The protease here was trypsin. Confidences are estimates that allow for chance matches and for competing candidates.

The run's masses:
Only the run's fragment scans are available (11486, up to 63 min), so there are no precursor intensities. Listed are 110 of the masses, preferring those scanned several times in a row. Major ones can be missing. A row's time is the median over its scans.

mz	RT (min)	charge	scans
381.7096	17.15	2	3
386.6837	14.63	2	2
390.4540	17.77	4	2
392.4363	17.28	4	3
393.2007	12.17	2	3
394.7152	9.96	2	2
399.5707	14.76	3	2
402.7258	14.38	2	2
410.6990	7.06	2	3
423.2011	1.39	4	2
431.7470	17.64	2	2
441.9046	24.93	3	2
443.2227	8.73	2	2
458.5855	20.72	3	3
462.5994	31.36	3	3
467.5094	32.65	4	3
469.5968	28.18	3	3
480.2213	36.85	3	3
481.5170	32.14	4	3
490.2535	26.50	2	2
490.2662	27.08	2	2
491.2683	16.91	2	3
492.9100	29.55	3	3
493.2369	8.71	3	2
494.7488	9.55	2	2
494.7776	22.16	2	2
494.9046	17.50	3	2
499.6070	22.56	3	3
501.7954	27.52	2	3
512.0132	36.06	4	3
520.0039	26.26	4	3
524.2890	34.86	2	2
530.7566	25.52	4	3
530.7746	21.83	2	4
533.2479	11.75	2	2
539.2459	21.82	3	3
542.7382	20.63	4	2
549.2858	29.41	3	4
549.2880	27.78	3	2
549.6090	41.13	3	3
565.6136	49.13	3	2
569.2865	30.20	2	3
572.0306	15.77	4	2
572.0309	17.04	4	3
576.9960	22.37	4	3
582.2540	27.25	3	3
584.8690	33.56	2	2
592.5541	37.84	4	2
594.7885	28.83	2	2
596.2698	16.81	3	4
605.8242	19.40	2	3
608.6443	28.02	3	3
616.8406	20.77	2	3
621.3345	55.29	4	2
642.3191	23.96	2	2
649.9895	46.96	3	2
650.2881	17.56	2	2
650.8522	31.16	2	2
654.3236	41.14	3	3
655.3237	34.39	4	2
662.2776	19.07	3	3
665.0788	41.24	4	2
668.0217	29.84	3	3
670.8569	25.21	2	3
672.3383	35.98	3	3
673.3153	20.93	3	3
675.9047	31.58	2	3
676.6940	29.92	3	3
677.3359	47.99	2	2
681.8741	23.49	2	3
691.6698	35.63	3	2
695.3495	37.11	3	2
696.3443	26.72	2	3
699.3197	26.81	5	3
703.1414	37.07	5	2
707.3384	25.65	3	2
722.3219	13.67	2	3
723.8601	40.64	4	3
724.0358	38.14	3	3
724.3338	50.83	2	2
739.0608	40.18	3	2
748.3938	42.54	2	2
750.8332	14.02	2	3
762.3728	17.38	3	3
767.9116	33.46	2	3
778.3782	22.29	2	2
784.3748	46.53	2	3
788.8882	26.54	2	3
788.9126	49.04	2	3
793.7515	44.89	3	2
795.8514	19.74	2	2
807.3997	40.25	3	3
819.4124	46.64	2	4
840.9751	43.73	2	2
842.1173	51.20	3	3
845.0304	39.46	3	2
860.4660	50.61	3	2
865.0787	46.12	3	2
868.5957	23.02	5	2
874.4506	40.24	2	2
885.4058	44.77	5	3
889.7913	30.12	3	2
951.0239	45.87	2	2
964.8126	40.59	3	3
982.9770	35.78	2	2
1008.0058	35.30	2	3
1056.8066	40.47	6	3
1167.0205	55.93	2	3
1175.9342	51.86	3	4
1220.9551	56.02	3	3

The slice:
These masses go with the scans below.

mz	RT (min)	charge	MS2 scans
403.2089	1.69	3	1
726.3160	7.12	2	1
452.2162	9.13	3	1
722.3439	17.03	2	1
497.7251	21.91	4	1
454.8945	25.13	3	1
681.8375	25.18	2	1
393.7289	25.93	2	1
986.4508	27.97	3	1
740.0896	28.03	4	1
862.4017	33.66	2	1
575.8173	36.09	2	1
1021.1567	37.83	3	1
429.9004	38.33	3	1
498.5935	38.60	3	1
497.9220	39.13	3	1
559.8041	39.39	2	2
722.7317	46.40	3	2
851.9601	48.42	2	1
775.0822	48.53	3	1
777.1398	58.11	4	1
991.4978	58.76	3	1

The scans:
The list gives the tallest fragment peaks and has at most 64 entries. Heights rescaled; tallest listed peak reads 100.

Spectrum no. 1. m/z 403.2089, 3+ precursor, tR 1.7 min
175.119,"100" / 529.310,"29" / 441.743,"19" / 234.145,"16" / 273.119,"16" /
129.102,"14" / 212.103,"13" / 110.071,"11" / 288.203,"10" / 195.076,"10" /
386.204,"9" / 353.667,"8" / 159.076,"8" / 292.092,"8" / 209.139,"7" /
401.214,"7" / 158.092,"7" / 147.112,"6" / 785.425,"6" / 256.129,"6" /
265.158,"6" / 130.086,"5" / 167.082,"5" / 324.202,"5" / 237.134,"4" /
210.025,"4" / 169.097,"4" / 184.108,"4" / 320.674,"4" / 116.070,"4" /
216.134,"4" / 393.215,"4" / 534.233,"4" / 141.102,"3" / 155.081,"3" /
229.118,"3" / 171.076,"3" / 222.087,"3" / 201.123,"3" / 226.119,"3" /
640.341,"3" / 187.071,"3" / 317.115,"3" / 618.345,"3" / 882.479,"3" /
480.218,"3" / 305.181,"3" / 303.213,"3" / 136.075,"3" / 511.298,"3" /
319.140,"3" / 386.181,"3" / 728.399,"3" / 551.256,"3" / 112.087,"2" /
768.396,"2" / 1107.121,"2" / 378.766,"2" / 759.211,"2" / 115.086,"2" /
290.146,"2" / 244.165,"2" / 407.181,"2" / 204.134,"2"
Assignment: NPNPGAQPERK
P(correct): 0.90
Marked peaks:
112.087 imm(R-NH3)
129.102 y1-H2O
130.086 y1-NH3
147.112 y1
184.108 a2
195.076 b2-NH3
212.103 b2
226.119 int. PGA
265.158 y4 2+
303.213 y2
320.674 y5-NH3 2+
393.215 y7 2+
441.743 y8 2+
480.218 b5
511.298 y4-H2O
529.310 y4
534.233 b6-NH3
551.256 b6
640.341 y5-NH3
728.399 y6
768.396 y7-NH3
785.425 y7
882.479 y8

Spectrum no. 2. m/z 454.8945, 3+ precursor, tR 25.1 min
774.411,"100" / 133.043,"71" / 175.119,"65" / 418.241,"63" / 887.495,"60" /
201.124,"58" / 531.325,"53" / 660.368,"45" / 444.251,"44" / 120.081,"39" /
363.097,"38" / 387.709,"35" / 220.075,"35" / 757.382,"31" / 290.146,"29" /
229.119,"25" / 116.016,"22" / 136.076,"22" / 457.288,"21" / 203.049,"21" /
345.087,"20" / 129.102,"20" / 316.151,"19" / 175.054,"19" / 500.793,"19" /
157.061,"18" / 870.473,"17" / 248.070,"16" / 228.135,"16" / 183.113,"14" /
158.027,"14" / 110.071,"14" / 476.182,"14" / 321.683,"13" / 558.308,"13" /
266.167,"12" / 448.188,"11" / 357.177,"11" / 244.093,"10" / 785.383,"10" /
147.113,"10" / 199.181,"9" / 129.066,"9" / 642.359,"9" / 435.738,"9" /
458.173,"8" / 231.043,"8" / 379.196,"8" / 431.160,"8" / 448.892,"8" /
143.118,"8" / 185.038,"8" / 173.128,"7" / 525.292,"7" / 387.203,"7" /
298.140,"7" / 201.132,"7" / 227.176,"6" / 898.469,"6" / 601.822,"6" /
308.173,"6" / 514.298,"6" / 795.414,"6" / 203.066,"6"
Assignment: C[Carbamidomethyl]SDILNEIKDR
P(correct): 0.99
Marked peaks:
133.043 a1
175.119 y1
199.181 int. IL-CO
201.124 int. DI-CO
203.066 int. SD
220.075 a2
227.176 int. IL
228.135 int. LN
229.119 int. DI
244.093 int. NE
248.070 b2
266.167 y4 2+
290.146 y2
298.140 int. SDI-H2O
316.151 int. SDI
321.683 y5-H2O 2+
345.087 b3-H2O
357.177 int. LNE
363.097 b3
379.196 y6-NH3 2+
387.709 y6 2+
418.241 y3
435.738 y7-NH3 2+
444.251 y7 2+
448.188 a4
448.892 parent-H2O 3+
458.173 b4-H2O
476.182 b4
500.793 y8 2+
514.298 y4-NH3
531.325 y4
558.308 y9 2+
601.822 y10 2+
642.359 y5-H2O
660.368 y5
757.382 y6-NH3
774.411 y6
870.473 y7-NH3
887.495 y7

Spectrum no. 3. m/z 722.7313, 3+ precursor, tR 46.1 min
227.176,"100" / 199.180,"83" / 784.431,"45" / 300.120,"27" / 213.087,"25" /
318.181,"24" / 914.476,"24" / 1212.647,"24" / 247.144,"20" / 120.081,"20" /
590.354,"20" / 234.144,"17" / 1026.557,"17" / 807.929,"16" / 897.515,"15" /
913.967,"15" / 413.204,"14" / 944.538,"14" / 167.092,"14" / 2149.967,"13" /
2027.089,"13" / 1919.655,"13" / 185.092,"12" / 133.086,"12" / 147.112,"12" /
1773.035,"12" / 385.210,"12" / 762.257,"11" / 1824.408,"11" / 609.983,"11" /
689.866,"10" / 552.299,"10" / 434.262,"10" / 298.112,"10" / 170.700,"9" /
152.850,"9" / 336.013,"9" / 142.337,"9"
Assignment: LLLPDSLTTWEIH[Carbamidomethyl]GVSLSK
P(correct): 0.75
Marked peaks:
147.112 y1
185.092 int. PD-CO
199.180 a2
213.087 int. PD
227.176 b2
234.144 y2
300.120 int. PDS
413.204 int. LPDS
434.262 y4
590.354 y6
784.431 y7
807.929 y14 2+
897.515 y8
913.967 y16 2+
914.476 y16 2+ 13C
1026.557 y9
1212.647 y10

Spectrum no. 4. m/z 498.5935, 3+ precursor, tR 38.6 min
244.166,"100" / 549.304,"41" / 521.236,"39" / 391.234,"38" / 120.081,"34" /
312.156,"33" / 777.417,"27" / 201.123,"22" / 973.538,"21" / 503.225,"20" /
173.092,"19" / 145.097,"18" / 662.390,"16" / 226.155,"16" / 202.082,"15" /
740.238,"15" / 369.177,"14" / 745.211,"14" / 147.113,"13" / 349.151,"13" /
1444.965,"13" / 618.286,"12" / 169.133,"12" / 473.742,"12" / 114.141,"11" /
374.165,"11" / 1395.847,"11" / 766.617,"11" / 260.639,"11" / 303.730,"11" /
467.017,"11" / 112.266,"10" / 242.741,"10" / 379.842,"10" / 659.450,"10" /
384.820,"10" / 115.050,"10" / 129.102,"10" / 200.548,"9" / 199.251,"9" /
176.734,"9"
Assignment: ATSNFPVDLSAFPK
P(correct): 0.99
Marked peaks:
120.081 imm(F)
129.102 y1-H2O
145.097 a2
147.113 y1
173.092 b2
201.123 int. LS
202.082 int. SN
226.155 y2-H2O
244.166 y2
312.156 int. PVD
349.151 int. SNF
374.165 b4
391.234 y3
503.225 b5-H2O
521.236 b5
549.304 y5
618.286 b6
662.390 y6
777.417 y7
973.538 y9

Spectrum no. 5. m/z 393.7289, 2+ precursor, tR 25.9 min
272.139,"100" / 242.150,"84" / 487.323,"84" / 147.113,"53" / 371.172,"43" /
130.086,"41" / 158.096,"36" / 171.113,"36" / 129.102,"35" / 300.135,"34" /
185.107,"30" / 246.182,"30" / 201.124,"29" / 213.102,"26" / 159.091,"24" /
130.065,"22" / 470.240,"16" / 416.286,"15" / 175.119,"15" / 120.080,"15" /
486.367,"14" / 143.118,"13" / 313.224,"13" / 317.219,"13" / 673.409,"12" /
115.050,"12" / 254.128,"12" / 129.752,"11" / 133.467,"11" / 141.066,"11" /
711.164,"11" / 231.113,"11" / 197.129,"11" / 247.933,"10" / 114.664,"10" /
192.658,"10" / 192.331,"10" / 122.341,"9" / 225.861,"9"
Assignment: [Delta:H(2)C(2)]-SWAVAVK
P(correct): 0.90
Marked peaks:
129.102 y1-H2O
130.086 y1-NH3
143.118 int. AV-CO
147.113 y1
159.091 imm(W)
171.113 int. AV
242.150 int. AVA
246.182 y2
272.139 a2
300.135 b2
317.219 y3
371.172 b3
416.286 y4
470.240 b4
487.323 y5
673.409 y6

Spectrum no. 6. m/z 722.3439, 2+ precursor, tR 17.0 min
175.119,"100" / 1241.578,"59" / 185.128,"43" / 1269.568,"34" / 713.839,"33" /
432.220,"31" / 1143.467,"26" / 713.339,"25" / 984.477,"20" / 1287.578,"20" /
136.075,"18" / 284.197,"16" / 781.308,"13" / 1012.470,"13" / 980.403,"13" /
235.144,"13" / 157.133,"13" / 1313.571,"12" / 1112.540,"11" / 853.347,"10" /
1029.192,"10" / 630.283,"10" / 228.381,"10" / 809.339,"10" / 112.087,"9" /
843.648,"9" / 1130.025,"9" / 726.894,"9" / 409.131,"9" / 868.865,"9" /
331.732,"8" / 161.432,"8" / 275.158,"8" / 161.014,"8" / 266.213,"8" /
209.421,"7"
Assignment: unassigned

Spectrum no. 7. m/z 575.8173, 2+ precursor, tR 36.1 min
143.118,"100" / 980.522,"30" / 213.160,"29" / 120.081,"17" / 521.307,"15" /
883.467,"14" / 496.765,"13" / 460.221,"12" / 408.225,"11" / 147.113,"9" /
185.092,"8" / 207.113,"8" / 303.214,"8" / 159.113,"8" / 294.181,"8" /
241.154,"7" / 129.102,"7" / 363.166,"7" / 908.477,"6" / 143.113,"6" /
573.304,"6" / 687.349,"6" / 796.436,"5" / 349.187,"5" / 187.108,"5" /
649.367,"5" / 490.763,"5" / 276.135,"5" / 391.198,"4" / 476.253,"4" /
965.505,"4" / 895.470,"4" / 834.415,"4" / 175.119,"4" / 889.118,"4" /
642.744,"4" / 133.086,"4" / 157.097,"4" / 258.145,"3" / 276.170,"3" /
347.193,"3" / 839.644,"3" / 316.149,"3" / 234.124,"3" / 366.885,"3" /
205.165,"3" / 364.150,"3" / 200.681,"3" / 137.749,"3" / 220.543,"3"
Assignment: unidentified

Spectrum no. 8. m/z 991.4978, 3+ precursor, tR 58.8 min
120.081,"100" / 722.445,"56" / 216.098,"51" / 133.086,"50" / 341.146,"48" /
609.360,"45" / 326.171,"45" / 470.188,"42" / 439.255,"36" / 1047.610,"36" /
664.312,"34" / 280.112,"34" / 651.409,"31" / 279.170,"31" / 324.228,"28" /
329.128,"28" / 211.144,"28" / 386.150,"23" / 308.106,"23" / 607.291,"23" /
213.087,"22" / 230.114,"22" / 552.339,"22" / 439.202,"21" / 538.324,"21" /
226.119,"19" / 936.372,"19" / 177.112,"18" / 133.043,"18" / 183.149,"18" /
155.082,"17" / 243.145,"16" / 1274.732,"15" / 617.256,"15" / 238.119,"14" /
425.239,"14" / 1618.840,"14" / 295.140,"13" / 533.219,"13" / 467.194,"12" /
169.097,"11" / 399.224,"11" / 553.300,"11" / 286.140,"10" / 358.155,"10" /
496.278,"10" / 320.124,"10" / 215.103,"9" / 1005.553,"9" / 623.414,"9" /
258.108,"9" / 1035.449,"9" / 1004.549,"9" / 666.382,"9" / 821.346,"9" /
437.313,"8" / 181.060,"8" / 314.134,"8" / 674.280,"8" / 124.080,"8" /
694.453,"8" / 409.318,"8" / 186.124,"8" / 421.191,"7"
Assignment: LPIIDVAPLDVGAPDQEFGFDVGPAC[Carbamidomethyl]FL
P(correct): 0.90
Marked peaks:
120.081 imm(F)
133.043 imm(C(cam))
183.149 a2
211.144 b2
226.119 int. GAP
279.170 y2
286.140 int. DVA
320.124 int. GFD
324.228 b3
326.171 int. PLD
329.128 int. PAC[Carbamidomethyl]
341.146 int. PDQ
386.150 int. GPAC[Carbamidomethyl]
399.224 int. IDVA
409.318 a4
421.191 y3-H2O
425.239 int. PLDV
437.313 b4
439.202 y3
439.255 int. PIID
467.194 int. FGFD
470.188 int. PDQE
538.324 int. PIIDV
552.339 b5
553.300 int. PLDVGA
607.291 y5
609.360 int. PIIDVA
617.256 int. PDQEF
623.414 a6
651.409 b6
664.312 y6
674.280 int. PDQEFG
694.453 a7
722.445 b7
1047.610 b10
1274.732 b13

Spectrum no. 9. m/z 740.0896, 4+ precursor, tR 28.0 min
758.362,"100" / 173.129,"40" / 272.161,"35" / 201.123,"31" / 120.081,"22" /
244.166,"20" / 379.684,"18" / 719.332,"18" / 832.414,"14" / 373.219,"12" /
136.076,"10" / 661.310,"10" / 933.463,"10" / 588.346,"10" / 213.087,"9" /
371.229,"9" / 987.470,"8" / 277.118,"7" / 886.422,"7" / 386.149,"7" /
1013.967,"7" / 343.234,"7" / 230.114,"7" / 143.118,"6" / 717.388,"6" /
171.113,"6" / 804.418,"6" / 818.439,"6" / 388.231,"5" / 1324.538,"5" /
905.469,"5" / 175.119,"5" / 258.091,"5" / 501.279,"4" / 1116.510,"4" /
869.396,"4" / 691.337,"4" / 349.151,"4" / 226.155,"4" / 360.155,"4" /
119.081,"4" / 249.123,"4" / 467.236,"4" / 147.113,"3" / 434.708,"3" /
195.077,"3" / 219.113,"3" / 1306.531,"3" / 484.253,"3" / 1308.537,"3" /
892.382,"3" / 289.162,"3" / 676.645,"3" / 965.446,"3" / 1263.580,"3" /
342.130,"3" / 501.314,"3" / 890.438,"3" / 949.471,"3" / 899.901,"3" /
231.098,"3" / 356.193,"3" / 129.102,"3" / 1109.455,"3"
Assignment: SIAVYGQYGGHSC[Carbamidomethyl]VGSAFETQPC[Carbamidomethyl]QPTR
P(correct): 0.99
Marked peaks:
120.081 imm(F)
136.076 imm(Y)
143.118 int. AV-CO
171.113 int. AV
173.129 a2
175.119 y1
201.123 b2
213.087 int. ET-H2O
219.113 int. AF
230.114 int. TQ
231.098 int. ET
244.166 a3
249.123 int. FE-CO
258.091 int. PC[Carbamidomethyl]
272.161 b3
277.118 int. FE
343.234 a4
349.151 int. YGQ
356.193 y3-NH3
371.229 b4
373.219 y3
379.684 y6 2+
386.149 int. QPC[Carbamidomethyl]
434.708 y7-H2O 2+
484.253 y4-NH3
501.279 y4
661.310 y5
758.362 y6
869.396 y15 2+
886.422 y7
987.470 y8
1116.510 y9
1263.580 y10

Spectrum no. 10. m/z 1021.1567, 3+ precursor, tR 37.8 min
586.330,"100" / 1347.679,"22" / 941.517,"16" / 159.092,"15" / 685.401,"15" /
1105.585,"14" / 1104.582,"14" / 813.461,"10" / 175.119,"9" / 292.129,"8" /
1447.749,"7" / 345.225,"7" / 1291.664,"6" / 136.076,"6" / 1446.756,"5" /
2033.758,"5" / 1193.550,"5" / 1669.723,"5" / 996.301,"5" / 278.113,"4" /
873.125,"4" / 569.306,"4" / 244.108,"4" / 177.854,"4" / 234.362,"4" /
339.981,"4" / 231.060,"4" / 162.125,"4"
Assignment: VSITC[Carbamidomethyl]SGSSSNIGTYTVGWYQQVPGSGLR
P(correct): 0.55
Could also be: VSITC[Carbamidomethyl]SGSSSNIGSYNVGWYQQVPGSGLR isolated at M+1 [0.30]
The evidence is split between these peptides.
Marked peaks for the leading candidate:
136.076 imm(Y)
159.092 imm(W)
175.119 y1
244.108 int. GW
292.129 int. YQ
345.225 y3
569.306 y6-NH3
586.330 y6
685.401 y7
813.461 y8
941.517 y9
1104.582 y10
1105.585 y10 13C
1193.550 b12
1347.679 y12
1446.756 y13
1447.749 y13 13C

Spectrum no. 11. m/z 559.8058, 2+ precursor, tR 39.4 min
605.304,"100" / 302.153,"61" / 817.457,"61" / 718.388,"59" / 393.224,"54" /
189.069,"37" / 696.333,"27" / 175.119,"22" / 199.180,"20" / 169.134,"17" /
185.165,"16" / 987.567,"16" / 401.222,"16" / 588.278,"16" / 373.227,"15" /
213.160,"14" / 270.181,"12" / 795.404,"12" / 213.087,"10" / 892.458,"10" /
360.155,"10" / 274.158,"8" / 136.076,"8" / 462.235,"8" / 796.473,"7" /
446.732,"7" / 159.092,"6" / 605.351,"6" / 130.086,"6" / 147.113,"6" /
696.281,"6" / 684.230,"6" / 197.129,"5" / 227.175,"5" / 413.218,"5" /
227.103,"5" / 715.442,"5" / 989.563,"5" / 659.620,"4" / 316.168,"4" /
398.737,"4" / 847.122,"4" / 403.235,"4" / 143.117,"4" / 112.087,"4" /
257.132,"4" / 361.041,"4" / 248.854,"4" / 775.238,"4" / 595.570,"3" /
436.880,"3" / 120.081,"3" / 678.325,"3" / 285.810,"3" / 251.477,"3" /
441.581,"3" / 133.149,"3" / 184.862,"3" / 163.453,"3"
Assignment: MGIVIPDFAR
P(correct): 0.99
Marked peaks:
112.087 imm(R-NH3)
120.081 imm(F)
175.119 y1
185.165 int. IV-CO
189.069 b2
213.087 int. PD
213.160 int. IV
270.181 int. GIV
274.158 a3
302.153 b3
360.155 int. PDF
373.227 a4
393.224 y3
401.222 b4
588.278 y5-NH3
605.304 y5
718.388 y6
817.457 y7
987.567 y9

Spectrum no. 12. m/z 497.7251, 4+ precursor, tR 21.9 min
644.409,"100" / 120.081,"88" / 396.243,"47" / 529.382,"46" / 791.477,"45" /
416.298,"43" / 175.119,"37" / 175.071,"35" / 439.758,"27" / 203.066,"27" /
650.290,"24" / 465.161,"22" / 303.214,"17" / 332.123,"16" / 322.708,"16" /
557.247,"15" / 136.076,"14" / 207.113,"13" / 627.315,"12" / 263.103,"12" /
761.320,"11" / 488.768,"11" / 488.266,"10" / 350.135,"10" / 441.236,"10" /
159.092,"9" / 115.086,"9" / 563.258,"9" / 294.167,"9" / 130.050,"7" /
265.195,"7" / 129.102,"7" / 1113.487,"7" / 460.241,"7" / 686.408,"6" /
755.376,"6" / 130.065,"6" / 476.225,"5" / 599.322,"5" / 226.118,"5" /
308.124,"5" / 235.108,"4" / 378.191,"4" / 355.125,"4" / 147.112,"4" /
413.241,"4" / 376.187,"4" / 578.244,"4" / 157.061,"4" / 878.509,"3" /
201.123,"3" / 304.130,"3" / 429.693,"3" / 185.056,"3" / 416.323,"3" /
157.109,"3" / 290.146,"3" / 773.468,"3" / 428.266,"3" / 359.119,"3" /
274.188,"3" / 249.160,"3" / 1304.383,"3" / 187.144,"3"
Assignment: RHFWQQDDPQSSWDR
P(correct): 0.99
Marked peaks:
120.081 imm(F)
157.109 y1-H2O
159.092 imm(W)
175.119 y1
290.146 y2
294.167 b2
359.119 int. QDD
378.191 b5 2+
413.241 a3
429.693 y7-NH3 2+
441.236 b3
476.225 y3
557.247 b8 2+
563.258 y4
599.322 a4
627.315 b4
650.290 y5
755.376 b5
761.320 y6-NH3
1113.487 b8

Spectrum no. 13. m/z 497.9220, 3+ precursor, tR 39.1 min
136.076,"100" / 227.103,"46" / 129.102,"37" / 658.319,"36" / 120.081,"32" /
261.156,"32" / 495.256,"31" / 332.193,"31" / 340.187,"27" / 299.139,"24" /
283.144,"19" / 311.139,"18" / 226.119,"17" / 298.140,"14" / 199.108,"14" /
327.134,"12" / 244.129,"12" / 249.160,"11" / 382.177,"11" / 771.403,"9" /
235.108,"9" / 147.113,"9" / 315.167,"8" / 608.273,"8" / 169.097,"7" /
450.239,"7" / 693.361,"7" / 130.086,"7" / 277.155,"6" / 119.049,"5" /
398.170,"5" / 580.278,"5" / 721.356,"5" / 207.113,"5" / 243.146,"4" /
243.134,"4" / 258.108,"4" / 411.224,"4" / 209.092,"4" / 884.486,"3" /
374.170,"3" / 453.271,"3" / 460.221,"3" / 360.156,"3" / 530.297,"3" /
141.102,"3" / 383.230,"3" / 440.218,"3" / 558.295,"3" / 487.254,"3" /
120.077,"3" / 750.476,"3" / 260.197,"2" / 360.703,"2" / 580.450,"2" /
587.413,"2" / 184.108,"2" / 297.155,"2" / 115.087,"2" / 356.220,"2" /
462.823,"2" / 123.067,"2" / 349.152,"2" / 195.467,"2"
Assignment: FYAPELLYYANK
P(correct): 0.99
Marked peaks:
120.081 imm(F)
129.102 y1-H2O
130.086 y1-NH3
136.076 imm(Y)
141.102 int. AP-CO
147.113 y1
169.097 int. AP
199.108 int. PE-CO
207.113 int. YA-CO
209.092 int. PE-H2O
227.103 int. PE
235.108 int. YA
243.134 int. EL
243.146 y2-H2O
244.129 y2-NH3
249.160 int. LY-CO
261.156 y2
277.155 int. LY
283.144 a2
298.140 int. APE
299.139 int. YY-CO
311.139 b2
315.167 y3-NH3
327.134 int. YY
332.193 y3
340.187 int. PEL
349.152 int. YAN
356.220 int. ELL
382.177 b3
398.170 int. YYA
411.224 int. APEL
440.218 int. LYY
453.271 int. PELL
495.256 y4
580.278 a5
608.273 b5
658.319 y5
693.361 a6
721.356 b6
771.403 y6
884.486 y7

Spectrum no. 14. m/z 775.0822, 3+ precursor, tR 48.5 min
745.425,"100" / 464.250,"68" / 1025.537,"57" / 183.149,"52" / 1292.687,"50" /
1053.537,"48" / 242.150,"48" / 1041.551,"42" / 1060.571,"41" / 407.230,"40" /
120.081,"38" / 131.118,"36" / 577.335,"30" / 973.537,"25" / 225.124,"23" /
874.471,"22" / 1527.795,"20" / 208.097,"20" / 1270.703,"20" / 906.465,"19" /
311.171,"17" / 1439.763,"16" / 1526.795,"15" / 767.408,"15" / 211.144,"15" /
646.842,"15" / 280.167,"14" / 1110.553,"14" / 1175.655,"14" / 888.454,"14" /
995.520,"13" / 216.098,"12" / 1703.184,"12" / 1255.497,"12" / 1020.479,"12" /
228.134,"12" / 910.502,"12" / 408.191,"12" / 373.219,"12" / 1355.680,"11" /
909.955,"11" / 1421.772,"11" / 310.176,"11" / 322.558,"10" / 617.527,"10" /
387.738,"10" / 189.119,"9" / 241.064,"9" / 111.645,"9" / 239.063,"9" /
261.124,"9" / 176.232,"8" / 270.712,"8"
Assignment: no peptide assigned

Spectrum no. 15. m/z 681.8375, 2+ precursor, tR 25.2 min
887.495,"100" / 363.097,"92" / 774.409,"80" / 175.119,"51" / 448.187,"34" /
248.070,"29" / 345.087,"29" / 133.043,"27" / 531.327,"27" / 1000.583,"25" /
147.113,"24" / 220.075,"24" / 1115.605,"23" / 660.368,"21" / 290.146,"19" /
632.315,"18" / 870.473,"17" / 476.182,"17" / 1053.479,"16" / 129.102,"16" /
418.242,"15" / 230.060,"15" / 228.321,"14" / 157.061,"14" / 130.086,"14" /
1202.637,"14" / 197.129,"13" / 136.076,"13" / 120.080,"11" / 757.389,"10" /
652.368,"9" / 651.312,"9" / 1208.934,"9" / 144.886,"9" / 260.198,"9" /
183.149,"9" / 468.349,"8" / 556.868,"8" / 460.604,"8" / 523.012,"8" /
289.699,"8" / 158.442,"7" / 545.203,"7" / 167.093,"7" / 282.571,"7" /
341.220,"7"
Same neutral mass as scan 2, in a different charge state and at about the same time. Shared peaks include scan 2's b4, y1, y2, y3, y4, y5, y6 and y7.
Assignment: C[Carbamidomethyl]SDILNEIKDR
P(correct): 0.99
Marked peaks:
133.043 a1
175.119 y1
220.075 a2
230.060 b2-H2O
248.070 b2
290.146 y2
341.220 int. ILN
345.087 b3-H2O
363.097 b3
418.242 y3
448.187 a4
476.182 b4
531.327 y4
660.368 y5
757.389 y6-NH3
774.409 y6
870.473 y7-NH3
887.495 y7
1000.583 y8
1115.605 y9
1202.637 y10

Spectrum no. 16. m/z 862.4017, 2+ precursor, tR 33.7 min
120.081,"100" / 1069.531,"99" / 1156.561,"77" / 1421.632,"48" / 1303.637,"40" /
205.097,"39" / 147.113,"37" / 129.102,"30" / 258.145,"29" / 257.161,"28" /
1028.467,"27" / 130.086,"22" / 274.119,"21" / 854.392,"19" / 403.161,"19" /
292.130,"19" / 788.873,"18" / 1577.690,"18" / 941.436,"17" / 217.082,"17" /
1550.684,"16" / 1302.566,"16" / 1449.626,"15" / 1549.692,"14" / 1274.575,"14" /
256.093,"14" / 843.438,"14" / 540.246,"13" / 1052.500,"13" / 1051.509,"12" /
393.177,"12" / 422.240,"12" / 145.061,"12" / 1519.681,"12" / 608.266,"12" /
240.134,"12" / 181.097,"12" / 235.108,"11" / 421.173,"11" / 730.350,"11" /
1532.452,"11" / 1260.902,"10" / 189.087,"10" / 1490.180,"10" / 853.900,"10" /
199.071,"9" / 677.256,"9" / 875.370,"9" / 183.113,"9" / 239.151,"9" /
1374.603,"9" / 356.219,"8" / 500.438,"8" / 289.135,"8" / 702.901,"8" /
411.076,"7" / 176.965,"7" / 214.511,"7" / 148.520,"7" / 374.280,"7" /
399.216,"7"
Assignment: unassigned

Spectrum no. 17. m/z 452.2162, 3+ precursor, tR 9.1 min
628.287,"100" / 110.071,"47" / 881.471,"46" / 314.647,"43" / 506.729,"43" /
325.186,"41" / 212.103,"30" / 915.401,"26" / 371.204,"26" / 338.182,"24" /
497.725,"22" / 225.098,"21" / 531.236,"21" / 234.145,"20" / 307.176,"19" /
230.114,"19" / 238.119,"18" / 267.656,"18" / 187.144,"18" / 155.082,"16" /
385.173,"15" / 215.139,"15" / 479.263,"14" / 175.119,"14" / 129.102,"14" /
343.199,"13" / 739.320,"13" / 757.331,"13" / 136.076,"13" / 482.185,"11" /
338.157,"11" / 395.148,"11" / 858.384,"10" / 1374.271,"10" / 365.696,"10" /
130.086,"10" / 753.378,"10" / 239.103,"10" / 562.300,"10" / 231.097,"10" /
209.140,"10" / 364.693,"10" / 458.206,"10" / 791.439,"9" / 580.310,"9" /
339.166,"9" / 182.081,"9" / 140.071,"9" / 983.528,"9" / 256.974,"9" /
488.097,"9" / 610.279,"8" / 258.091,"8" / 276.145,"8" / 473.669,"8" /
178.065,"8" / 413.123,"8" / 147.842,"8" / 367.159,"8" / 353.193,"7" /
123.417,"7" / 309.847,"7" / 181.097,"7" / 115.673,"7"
Assignment: QTLPGTEPC[Carbamidomethyl]HSK
P(correct): 0.90
Marked peaks:
110.071 imm(H)
129.102 y1-H2O
130.086 y1-NH3
155.082 int. PG
187.144 int. TL-CO
212.103 b2-H2O
215.139 int. TL
225.098 int. HS
230.114 b2
231.097 int. TE
234.145 y2
258.091 int. PC[Carbamidomethyl]
314.647 y5 2+
325.186 b3-H2O
338.157 y9 3+
343.199 b3
353.193 y3-H2O
371.204 y3
385.173 int. PGTE
395.148 int. PC[Carbamidomethyl]H
458.206 y8 2+
479.263 b5-H2O
482.185 int. PC[Carbamidomethyl]HS
497.725 y9-H2O 2+
506.729 y9 2+
531.236 y4
580.310 b6-H2O
610.279 y5-H2O
628.287 y5
739.320 y6-H2O
757.331 y6
858.384 y7
915.401 y8

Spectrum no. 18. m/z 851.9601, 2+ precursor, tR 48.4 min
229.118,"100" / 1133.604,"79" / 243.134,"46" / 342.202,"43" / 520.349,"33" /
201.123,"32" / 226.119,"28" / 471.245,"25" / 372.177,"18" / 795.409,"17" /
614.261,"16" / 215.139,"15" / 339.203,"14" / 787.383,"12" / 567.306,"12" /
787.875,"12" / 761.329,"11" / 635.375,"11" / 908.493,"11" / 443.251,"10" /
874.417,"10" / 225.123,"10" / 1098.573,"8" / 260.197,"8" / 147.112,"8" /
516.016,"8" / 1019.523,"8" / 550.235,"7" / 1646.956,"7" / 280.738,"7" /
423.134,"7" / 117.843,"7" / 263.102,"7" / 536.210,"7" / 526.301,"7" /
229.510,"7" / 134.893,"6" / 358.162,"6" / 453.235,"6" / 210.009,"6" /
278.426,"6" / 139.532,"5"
Assignment: no peptide assigned

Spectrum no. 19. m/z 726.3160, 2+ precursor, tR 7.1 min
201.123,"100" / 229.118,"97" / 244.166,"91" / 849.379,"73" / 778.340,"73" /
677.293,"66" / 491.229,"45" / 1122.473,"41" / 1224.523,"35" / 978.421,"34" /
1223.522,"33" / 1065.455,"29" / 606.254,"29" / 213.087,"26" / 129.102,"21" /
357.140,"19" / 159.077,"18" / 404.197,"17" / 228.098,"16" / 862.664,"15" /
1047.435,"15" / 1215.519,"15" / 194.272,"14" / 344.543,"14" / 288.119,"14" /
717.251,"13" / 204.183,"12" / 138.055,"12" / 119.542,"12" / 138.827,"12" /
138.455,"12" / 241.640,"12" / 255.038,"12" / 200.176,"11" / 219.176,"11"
Assignment: VETGSEATADSC[Carbamidomethyl]PK
P(correct): 0.90
Marked peaks:
129.102 y1-H2O
159.077 int. TG
201.123 a2
229.118 b2
244.166 y2
288.119 int. ETG
404.197 y3
491.229 y4
606.254 y5
677.293 y6
778.340 y7
849.379 y8
978.421 y9
1047.435 y10-H2O
1065.455 y10
1122.473 y11
1223.522 y12
1224.523 y12 13C

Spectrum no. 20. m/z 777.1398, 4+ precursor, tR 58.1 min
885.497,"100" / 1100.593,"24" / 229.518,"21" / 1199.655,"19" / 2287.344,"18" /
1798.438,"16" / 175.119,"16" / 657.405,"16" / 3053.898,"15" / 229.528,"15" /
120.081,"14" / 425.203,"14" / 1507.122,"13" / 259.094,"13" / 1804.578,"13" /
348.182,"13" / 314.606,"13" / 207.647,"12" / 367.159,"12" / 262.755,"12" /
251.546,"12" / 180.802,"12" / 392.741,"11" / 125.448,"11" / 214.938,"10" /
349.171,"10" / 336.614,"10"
Assignment: EELATFDPVDNIVFNMAVGSAPMQLQLR
P(correct): 0.60
Marked peaks:
120.081 imm(F)
175.119 y1
259.094 b2
425.203 b4-H2O
657.405 y5
885.497 y7
1100.593 y10
1199.655 y11

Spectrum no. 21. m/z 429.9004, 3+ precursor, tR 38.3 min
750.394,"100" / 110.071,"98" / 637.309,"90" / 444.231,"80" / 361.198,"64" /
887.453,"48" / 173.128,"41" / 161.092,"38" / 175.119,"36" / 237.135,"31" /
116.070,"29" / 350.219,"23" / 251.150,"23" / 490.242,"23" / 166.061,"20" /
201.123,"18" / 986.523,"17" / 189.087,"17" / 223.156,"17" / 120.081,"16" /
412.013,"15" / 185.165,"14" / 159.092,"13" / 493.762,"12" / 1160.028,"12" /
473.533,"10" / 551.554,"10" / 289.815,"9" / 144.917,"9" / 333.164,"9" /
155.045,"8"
Assignment: TSIVHLFEWR
P(correct): 0.99
Marked peaks:
110.071 imm(H)
120.081 imm(F)
159.092 imm(W)
161.092 a2
173.128 int. SI-CO
175.119 y1
189.087 b2
201.123 int. SI
223.156 int. HL-CO
237.135 int. VH
251.150 int. HL
350.219 int. IVH
361.198 y2
444.231 y6 2+
490.242 y3
493.762 y7 2+
637.309 y4
750.394 y5
887.453 y6
986.523 y7

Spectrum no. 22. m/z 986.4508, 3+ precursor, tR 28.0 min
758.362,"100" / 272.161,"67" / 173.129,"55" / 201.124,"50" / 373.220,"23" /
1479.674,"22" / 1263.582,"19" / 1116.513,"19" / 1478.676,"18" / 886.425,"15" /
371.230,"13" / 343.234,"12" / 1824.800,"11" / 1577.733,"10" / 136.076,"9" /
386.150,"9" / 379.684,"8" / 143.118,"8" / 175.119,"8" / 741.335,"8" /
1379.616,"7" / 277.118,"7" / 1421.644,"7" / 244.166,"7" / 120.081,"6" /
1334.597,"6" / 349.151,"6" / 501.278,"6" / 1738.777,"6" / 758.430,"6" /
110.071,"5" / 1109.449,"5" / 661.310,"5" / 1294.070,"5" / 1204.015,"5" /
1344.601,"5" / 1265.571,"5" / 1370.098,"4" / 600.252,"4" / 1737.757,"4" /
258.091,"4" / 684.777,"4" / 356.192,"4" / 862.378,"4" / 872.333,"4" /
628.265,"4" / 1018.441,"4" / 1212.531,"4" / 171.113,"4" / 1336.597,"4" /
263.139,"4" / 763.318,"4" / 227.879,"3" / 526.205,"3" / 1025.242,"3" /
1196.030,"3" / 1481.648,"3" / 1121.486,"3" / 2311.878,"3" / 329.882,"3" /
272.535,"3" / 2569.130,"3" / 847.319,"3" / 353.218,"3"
Same neutral mass as scan 9, at another charge and at about the same time. The peaks in common include scan 9's y3, y4, y5, y6, y6 2+, y7, y9 and y10.
Assignment: SIAVYGQYGGHSC[Carbamidomethyl]VGSAFETQPC[Carbamidomethyl]QPTR
P(correct): 0.99
Marked peaks:
110.071 imm(H)
120.081 imm(F)
136.076 imm(Y)
143.118 int. AV-CO
171.113 int. AV
173.129 a2
175.119 y1
201.124 b2
244.166 a3
258.091 int. PC[Carbamidomethyl]
263.139 int. VY
272.161 b3
277.118 int. FE
343.234 a4
349.151 int. YGQ
353.218 b4-H2O
356.192 y3-NH3
371.230 b4
373.220 y3
379.684 y6 2+
386.150 int. QPC[Carbamidomethyl]
501.278 y4
661.310 y5
741.335 y6-NH3
758.362 y6
886.425 y7
1116.513 y9
1204.015 y22-NH3 2+
1212.531 y22 2+
1263.582 y10
1294.070 y23 2+
1370.098 y25-H2O 2+
1421.644 y12
1478.676 y13
1479.674 b14
1577.733 y14
1737.757 y15
1824.800 y16
2569.130 y23-H2O

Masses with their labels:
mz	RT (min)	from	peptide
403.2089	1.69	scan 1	NPNPGAQPERK
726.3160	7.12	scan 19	VETGSEATADSC[Carbamidomethyl]PK
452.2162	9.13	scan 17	QTLPGTEPC[Carbamidomethyl]HSK
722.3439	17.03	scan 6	unknown
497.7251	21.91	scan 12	RHFWQQDDPQSSWDR
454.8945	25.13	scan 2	C[Carbamidomethyl]SDILNEIKDR
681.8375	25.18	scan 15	C[Carbamidomethyl]SDILNEIKDR
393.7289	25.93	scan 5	[Delta:H(2)C(2)]-SWAVAVK
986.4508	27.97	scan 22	SIAVYGQYGGHSC[Carbamidomethyl]VGSAFETQPC[Carbamidomethyl]QPTR
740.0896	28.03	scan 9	SIAVYGQYGGHSC[Carbamidomethyl]VGSAFETQPC[Carbamidomethyl]QPTR
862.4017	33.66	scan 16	unknown
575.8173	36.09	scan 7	unknown
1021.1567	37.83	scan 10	VSITC[Carbamidomethyl]SGSSSNIGTYTVGWYQQVPGSGLR (uncertain)
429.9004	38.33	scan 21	TSIVHLFEWR
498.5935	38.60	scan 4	ATSNFPVDLSAFPK
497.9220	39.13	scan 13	FYAPELLYYANK
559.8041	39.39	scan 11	MGIVIPDFAR
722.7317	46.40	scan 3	LLLPDSLTTWEIH[Carbamidomethyl]GVSLSK (uncertain)
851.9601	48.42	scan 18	unknown
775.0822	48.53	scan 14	unknown
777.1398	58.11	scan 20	EELATFDPVDNIVFNMAVGSAPMQLQLR (uncertain)
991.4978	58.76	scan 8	LPIIDVAPLDVGAPDQEFGFDVGPAC[Carbamidomethyl]FL